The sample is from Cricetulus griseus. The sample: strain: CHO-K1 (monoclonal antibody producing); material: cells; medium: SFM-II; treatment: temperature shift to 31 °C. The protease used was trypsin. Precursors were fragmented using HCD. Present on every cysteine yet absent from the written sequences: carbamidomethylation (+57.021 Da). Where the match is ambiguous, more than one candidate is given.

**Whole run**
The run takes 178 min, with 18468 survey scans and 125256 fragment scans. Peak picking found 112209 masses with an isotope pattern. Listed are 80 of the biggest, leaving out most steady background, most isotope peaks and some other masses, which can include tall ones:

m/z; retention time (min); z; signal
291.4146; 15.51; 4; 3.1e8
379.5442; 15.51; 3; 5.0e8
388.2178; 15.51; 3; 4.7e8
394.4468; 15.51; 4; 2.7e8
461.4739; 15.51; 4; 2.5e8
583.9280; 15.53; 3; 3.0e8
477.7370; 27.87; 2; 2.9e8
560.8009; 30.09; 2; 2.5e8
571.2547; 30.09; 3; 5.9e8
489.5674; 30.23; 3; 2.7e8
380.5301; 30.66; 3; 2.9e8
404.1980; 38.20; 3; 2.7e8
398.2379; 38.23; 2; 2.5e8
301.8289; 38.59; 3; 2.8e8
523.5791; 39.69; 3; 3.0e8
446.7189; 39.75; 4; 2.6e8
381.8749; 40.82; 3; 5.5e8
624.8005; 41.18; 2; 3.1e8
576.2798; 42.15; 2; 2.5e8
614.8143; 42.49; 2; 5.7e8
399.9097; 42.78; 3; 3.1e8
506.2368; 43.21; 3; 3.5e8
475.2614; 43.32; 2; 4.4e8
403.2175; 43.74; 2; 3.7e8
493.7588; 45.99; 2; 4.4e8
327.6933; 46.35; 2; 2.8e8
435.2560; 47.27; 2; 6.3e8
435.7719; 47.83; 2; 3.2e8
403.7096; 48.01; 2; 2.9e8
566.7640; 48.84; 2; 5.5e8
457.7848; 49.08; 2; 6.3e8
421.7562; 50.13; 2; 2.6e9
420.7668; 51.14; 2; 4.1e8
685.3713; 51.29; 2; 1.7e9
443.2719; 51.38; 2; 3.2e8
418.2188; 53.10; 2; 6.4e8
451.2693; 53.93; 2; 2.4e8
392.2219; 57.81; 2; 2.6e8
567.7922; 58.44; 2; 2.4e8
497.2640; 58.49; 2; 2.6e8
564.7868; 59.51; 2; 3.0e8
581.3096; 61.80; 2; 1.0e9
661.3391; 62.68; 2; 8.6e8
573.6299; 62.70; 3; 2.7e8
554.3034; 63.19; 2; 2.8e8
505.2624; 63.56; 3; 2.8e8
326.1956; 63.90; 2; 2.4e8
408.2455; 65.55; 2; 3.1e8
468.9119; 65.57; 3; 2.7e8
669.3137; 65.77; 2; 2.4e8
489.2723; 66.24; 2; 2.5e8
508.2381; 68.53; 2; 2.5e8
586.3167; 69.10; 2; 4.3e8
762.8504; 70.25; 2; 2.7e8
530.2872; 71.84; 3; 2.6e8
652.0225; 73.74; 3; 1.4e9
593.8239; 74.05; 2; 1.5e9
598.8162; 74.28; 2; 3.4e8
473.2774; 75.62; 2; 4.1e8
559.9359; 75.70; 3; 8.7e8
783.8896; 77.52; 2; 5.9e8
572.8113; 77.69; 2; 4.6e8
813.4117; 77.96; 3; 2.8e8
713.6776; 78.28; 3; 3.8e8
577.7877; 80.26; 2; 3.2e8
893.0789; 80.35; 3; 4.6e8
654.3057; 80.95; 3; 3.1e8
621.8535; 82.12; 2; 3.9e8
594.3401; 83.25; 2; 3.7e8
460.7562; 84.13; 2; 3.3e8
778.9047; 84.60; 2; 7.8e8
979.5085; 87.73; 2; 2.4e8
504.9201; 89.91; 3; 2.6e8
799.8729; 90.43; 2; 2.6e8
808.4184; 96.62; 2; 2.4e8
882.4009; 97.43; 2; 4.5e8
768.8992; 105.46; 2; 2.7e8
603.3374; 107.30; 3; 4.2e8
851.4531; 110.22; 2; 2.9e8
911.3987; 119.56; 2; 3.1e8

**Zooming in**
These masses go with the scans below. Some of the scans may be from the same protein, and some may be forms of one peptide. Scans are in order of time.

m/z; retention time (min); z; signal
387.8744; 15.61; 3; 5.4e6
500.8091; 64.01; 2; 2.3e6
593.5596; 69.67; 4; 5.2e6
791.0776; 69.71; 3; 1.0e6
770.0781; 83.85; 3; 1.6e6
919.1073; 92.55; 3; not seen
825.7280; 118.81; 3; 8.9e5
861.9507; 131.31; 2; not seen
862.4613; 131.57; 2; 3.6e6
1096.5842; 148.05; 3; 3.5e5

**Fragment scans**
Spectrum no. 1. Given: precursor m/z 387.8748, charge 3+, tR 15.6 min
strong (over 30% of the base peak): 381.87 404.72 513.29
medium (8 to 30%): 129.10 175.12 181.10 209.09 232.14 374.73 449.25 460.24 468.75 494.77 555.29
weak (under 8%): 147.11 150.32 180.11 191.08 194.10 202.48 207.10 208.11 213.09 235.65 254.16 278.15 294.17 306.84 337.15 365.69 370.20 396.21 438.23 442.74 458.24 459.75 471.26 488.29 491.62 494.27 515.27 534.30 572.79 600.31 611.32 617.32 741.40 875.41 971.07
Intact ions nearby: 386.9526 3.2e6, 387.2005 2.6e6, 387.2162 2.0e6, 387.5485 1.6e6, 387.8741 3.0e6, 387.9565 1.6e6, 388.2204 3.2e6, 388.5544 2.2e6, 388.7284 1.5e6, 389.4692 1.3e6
Marked peaks: {"175.12": "y1", "232.14": "y2", "181.10": "y3²⁺", "458.24": "y4", "555.29": "y5", "278.15": "y5²⁺", "404.72": "y7²⁺", "468.75": "y8²⁺", "396.21": "y7-NH3²⁺", "459.75": "y8-H2O²⁺", "460.24": "y8-NH3²⁺", "208.11": "b2-H2O", "209.09": "b2-NH3", "337.15": "b3-NH3", "381.87": "precursor-H2O³⁺", "254.16": "int PR"}
Matches: {"QPQPRPPEGR": 0.99}
Protein: Methionine--tRNA ligase, cytoplasmic (Mars1, G3HW44)

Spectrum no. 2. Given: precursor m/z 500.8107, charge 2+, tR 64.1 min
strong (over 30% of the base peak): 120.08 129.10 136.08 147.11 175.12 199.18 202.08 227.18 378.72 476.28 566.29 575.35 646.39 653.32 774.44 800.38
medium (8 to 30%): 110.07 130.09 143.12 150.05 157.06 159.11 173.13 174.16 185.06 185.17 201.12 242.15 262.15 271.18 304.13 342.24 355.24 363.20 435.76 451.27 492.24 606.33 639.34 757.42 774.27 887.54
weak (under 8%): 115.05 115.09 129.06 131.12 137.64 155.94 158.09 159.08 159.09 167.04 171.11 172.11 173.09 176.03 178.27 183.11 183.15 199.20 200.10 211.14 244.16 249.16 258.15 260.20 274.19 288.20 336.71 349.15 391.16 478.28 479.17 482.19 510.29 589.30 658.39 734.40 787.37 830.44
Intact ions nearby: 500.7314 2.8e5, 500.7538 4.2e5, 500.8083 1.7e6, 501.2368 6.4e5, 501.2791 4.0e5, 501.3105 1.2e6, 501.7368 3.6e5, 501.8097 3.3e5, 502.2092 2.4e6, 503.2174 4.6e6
Marked peaks: {"175.12": "y1", "262.15": "y2", "363.20": "y3", "476.28": "y4", "575.35": "y5", "646.39": "y6", "774.44": "y7", "887.54": "y8", "227.18": "b2", "355.24": "b3", "158.09": "y1-NH3", "757.42": "y7-NH3", "378.72": "y7-H2O²⁺", "435.76": "y8-NH3²⁺", "199.18": "a2"}
Matches: {"LLQAVLTSR": 0.99}
Protein: NOC4 like (Noc4l, A0A8C2QD60)

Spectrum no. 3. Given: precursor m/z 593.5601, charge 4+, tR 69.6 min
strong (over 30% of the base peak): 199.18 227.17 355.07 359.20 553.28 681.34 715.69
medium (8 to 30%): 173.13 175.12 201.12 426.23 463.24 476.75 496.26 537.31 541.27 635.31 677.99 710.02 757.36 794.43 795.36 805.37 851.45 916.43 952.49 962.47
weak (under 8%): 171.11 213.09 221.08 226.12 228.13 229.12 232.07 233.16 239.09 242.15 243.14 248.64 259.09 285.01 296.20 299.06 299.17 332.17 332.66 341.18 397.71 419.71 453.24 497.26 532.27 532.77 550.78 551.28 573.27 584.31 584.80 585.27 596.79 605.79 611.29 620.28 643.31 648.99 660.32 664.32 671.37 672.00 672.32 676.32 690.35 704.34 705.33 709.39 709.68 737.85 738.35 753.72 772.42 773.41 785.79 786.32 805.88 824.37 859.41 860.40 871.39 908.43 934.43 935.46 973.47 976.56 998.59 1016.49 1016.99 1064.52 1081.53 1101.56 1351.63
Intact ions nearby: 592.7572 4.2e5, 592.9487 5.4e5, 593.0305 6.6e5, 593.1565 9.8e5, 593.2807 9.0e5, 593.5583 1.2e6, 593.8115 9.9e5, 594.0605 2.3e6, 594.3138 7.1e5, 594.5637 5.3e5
Marked peaks: {"175.12": "y1", "359.20": "y3", "496.26": "y4", "248.64": "y4²⁺", "553.28": "y5", "681.34": "y6", "341.18": "y6²⁺", "794.43": "y7", "397.71": "y7²⁺", "851.45": "y8", "426.23": "y8²⁺", "952.49": "y9", "476.75": "y9²⁺", "541.27": "y10²⁺", "605.79": "y11²⁺", "737.85": "y13²⁺", "795.36": "y14²⁺", "859.41": "y15²⁺", "573.27": "y15³⁺", "916.43": "y16²⁺", "611.29": "y16³⁺", "648.99": "y17³⁺", "1016.49": "y18²⁺", "677.99": "y18³⁺", "715.69": "y19³⁺", "227.17": "b2", "998.59": "b9", "664.32": "y6-NH3", "332.17": "y6-H2O²⁺", "332.66": "y6-NH3²⁺", "935.46": "y9-NH3", "1064.52": "y10-NH3", "532.27": "y10-H2O²⁺", "596.79": "y11-H2O²⁺", "199.18": "a2", "171.11": "int GL", "173.13": "int LS-CO", "201.12": "int LS", "228.13": "int LN", "242.15": "int LQ", "243.14": "int NK", "259.09": "int EE", "299.17": "int GLQ", "532.77": "y10-H2O²⁺ M+1", "738.35": "y13²⁺ M+1", "1016.99": "y18²⁺ M+1"}
Matches: {"LILSLNKDTYEETGLQGHPSR": 0.99}
Protein: Ribonuclease P 40 subunit (Rpp40, G3GZ25)

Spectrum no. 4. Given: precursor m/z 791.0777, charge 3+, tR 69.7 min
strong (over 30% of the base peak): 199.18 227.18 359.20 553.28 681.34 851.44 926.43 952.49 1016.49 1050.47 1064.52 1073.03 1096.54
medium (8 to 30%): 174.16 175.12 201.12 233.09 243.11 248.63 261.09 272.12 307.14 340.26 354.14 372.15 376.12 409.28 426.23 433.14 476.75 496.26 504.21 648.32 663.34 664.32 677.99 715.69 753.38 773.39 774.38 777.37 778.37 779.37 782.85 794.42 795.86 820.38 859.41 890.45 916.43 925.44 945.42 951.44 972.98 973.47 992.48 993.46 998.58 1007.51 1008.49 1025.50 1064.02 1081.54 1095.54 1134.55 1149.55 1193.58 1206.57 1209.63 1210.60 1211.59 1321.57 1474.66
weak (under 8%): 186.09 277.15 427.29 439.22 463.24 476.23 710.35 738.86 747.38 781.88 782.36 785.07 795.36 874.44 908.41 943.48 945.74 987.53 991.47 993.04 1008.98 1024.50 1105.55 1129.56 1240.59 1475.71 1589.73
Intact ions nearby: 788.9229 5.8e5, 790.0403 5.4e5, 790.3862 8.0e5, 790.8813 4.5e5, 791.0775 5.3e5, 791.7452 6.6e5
The same neutral mass as scan 3, at another charge and at about the same time. The peaks in common include that scan's y9, y9²⁺, y14²⁺, y15²⁺, y16²⁺, y18²⁺, y18³⁺ and y19³⁺.
Marked peaks: {"175.12": "y1", "359.20": "y3", "496.26": "y4", "248.63": "y4²⁺", "553.28": "y5", "277.15": "y5²⁺", "681.34": "y6", "794.42": "y7", "851.44": "y8", "426.23": "y8²⁺", "952.49": "y9", "476.75": "y9²⁺", "1081.54": "y10", "1589.73": "y14", "795.36": "y14²⁺", "859.41": "y15²⁺", "916.43": "y16²⁺", "972.98": "y17²⁺", "1016.49": "y18²⁺", "677.99": "y18³⁺", "1073.03": "y19²⁺", "715.69": "y19³⁺", "1129.56": "y20²⁺", "753.38": "y20³⁺", "227.18": "b2", "340.26": "b3", "427.29": "b4", "998.58": "b9", "663.34": "y6-H2O", "664.32": "y6-NH3", "1064.52": "y10-NH3", "1064.02": "y19-H2O²⁺", "409.28": "b4-H2O", "199.18": "a2", "785.07": "precursor-H2O³⁺", "186.09": "int QG", "201.12": "int LS", "795.86": "y14²⁺ M+1"}
Matches: {"LILSLNKDTYEETGLQGHPSR": 0.99}
Protein: Ribonuclease P 40 subunit (Rpp40, G3GZ25)
Probably co-isolated: EGGQIAVFDATNTTR (2+), giving b4 372.15, y7 778.37, y8 925.44, y9 1024.50, y10 1095.54

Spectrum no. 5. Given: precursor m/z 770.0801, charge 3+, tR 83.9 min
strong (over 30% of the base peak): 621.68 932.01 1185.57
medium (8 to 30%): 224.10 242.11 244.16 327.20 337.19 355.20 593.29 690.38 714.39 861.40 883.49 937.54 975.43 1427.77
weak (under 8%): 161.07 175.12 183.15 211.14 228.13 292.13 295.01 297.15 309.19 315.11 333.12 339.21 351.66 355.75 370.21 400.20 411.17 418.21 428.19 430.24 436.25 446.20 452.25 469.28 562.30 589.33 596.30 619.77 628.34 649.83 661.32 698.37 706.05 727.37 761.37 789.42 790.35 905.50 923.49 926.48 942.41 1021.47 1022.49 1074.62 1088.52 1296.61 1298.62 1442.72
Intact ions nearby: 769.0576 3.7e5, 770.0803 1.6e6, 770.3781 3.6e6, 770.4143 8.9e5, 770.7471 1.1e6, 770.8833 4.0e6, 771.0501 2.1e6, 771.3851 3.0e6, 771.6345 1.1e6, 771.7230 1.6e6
Marked peaks: {"175.12": "y1", "628.34": "y6", "937.54": "y9", "469.28": "y9²⁺", "1427.77": "y13", "714.39": "y13²⁺", "883.49": "y16²⁺", "932.01": "y17²⁺", "333.12": "b4", "446.20": "b5", "923.49": "y17-NH3²⁺", "315.11": "b4-H2O", "428.19": "b5-H2O", "161.07": "a2", "418.21": "a5", "228.13": "int VAG", "355.20": "int GSLP", "436.25": "int PPLQ"}
Matches: {"GMGSLPPLQPQQHPVLPVAGER": 0.90}
Protein: Methionine--tRNA ligase, cytoplasmic (Mars1, G3HW44)

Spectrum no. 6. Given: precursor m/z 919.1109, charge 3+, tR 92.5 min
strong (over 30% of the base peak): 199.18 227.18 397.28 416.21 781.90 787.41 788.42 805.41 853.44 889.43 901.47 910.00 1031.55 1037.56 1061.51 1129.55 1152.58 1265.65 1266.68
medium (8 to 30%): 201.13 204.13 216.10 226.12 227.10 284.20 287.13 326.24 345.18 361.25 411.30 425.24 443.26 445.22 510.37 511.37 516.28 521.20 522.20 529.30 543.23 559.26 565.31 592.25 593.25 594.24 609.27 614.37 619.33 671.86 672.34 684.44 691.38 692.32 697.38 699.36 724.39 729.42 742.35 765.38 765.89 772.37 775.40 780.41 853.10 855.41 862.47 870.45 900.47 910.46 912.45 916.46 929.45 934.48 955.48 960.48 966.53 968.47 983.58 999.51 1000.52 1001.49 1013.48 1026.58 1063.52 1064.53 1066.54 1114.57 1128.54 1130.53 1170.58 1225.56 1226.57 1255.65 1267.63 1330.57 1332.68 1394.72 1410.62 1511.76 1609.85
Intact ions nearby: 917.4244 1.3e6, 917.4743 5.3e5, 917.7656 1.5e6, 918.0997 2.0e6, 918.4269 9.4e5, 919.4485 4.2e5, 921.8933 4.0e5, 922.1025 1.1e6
Marked peaks: nothing assigned
Matches: no confident match

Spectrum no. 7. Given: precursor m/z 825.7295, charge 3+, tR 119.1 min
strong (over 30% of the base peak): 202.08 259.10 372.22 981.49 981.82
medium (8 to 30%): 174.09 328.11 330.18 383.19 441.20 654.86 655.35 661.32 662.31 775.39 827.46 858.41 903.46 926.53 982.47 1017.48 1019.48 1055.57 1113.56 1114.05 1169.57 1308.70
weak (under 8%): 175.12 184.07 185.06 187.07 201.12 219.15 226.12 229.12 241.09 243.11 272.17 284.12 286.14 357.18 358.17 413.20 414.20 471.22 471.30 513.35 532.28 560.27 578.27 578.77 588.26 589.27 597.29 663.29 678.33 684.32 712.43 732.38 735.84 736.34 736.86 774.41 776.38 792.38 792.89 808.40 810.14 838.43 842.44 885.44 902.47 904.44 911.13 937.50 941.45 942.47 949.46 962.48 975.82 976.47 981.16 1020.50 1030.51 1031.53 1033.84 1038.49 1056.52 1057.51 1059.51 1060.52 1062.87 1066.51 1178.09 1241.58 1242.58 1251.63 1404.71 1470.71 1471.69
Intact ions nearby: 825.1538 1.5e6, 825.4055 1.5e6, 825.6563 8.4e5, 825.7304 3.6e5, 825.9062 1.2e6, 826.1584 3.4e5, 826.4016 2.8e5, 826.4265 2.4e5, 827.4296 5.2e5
Marked peaks: nothing assigned
Matches: no reliable match

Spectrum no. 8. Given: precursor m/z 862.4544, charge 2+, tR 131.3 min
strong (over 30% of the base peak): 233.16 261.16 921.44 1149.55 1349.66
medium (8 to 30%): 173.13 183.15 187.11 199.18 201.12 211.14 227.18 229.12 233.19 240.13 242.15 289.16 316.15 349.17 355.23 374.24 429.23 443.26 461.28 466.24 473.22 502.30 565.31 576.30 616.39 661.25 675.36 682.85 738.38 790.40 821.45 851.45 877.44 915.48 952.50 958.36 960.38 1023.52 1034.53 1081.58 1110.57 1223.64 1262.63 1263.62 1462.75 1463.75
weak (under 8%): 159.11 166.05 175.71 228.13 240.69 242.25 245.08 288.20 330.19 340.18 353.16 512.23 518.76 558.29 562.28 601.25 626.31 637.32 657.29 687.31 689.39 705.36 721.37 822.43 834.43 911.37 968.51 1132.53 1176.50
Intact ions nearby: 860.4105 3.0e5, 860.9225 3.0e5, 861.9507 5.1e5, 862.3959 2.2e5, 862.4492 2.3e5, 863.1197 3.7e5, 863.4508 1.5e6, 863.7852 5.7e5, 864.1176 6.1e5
Marked peaks: {"349.17": "y3", "576.30": "y5", "675.36": "y6", "790.40": "y7", "921.44": "y8", "1034.53": "y9", "1149.55": "y10", "1262.63": "y11", "1349.66": "y12", "1462.75": "y13", "261.16": "b2", "374.24": "b3", "461.28": "b4", "689.39": "b6", "558.29": "y5-H2O", "1132.53": "y10-NH3", "443.26": "b4-H2O", "233.16": "a2", "173.13": "int IS-CO", "199.18": "int II-CO", "201.12": "int IS", "227.18": "int II", "228.13": "int NL", "229.12": "int ID", "316.15": "int SID", "429.23": "int ISID", "1463.75": "y13 M+1"}
Matches: {"FIISIDLMDVNLDSK selected as M+1": 0.99}
Protein: Ribonuclease P 40 subunit (Rpp40, G3GZ25)

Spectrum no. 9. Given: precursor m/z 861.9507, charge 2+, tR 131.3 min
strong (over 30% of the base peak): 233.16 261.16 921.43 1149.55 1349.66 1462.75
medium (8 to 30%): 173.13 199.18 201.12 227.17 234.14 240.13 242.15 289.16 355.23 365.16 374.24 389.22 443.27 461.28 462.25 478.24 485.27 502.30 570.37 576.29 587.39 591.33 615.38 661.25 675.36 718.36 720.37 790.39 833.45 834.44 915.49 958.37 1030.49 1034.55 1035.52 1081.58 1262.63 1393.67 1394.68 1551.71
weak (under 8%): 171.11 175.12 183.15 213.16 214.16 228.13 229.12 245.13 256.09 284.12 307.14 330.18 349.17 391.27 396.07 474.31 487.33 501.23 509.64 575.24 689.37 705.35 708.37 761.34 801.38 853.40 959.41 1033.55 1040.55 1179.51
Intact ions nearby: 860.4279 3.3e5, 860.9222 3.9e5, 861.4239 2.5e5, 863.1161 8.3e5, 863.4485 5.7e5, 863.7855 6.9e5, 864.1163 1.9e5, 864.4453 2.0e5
Marked peaks: {"234.14": "y2", "349.17": "y3", "462.25": "y4", "576.29": "y5", "675.36": "y6", "790.39": "y7", "921.43": "y8", "1149.55": "y10", "1262.63": "y11", "1349.66": "y12", "1462.75": "y13", "261.16": "b2", "374.24": "b3", "461.28": "b4", "443.27": "b4-H2O", "915.49": "b8-H2O", "233.16": "a2", "173.13": "int IS-CO", "199.18": "int II-CO", "201.12": "int IS", "227.17": "int II", "228.13": "int NL", "229.12": "int ID", "245.13": "int LM"}
Matches: {"FIISIDLMDVNLDSK": 0.99}
Protein: Ribonuclease P 40 subunit (Rpp40, G3GZ25)

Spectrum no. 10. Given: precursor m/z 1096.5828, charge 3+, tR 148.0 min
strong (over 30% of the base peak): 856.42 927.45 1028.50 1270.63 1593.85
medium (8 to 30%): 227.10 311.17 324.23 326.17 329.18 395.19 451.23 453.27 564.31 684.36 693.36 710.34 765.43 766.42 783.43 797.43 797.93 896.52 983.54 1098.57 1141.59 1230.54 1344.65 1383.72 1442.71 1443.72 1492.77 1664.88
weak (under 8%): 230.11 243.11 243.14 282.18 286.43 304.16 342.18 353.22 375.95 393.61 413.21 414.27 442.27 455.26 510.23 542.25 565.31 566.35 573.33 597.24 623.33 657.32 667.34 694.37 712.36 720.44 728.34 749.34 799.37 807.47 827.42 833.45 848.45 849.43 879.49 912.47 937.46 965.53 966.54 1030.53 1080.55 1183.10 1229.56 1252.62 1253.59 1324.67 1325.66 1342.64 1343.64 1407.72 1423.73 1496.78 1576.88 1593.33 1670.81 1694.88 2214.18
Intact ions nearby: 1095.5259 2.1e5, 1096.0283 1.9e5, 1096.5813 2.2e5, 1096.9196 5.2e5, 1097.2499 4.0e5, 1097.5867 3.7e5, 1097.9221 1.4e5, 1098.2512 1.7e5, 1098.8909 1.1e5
Marked peaks: {"304.16": "y2", "451.23": "y3", "564.31": "y4", "693.36": "y5", "856.42": "y6", "927.45": "y7", "1028.50": "y8", "1141.59": "y9", "1270.63": "y10", "1383.72": "y11", "1496.78": "y12", "1593.85": "y13", "797.43": "y13²⁺", "1664.88": "y14", "230.11": "b3", "329.18": "b4", "442.27": "b5", "684.36": "b7", "783.43": "b8", "896.52": "b9", "983.54": "b10", "1098.57": "b11", "1324.67": "b13", "1423.73": "b14", "1694.88": "b17", "1252.62": "y10-H2O", "1253.59": "y10-NH3", "311.17": "b4-H2O", "667.34": "b7-NH3", "765.43": "b8-H2O", "766.42": "b8-NH3", "879.49": "b9-NH3", "965.53": "b10-H2O", "966.54": "b10-NH3", "1080.55": "b11-H2O", "1492.77": "b15-H2O", "414.27": "a5", "227.10": "int PE", "243.11": "int NQ", "282.18": "int IAP", "324.23": "int PLL", "326.17": "int PEV", "342.18": "int NQV", "453.27": "int PLLE", "455.26": "int VINQ", "566.35": "int PLLEL", "797.93": "y13²⁺ M+1", "1325.66": "b13 M+1"}
Matches: {"AASVINQVLSDPEVSIAPLLELTAYEIFER": 0.99}
Protein: NOC4 like (Noc4l, A0A8C2QD60)

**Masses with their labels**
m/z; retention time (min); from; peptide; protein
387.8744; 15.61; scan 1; QPQPRPPEGR; Mars1
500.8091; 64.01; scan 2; LLQAVLTSR; Noc4l
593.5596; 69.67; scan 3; LILSLNKDTYEETGLQGHPSR; Rpp40
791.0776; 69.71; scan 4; LILSLNKDTYEETGLQGHPSR; Rpp40
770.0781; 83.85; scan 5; GMGSLPPLQPQQHPVLPVAGER; Mars1
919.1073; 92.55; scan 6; unassigned; -
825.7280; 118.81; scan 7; unassigned; -
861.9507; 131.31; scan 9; FIISIDLMDVNLDSK; Rpp40
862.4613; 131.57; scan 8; FIISIDLMDVNLDSK selected as M+1; Rpp40
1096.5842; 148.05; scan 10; AASVINQVLSDPEVSIAPLLELTAYEIFER; Noc4l

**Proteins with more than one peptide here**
- Scans 1 and 5: 2 peptides of Methionine--tRNA ligase, cytoplasmic (Mars1, G3HW44). These scans cover residues 205-214 and 243-264 of its 908 residues.
- Scans 2 and 10: 2 peptides of NOC4 like (Noc4l, A0A8C2QD60). These scans cover residues 17-25 and 452-481 of its 516 residues.
- Scans 3, 4, 8 and 9: 2 peptides of Ribonuclease P 40 subunit (Rpp40, G3GZ25). These scans cover residues 115-135 and 144-158 of its 361 residues.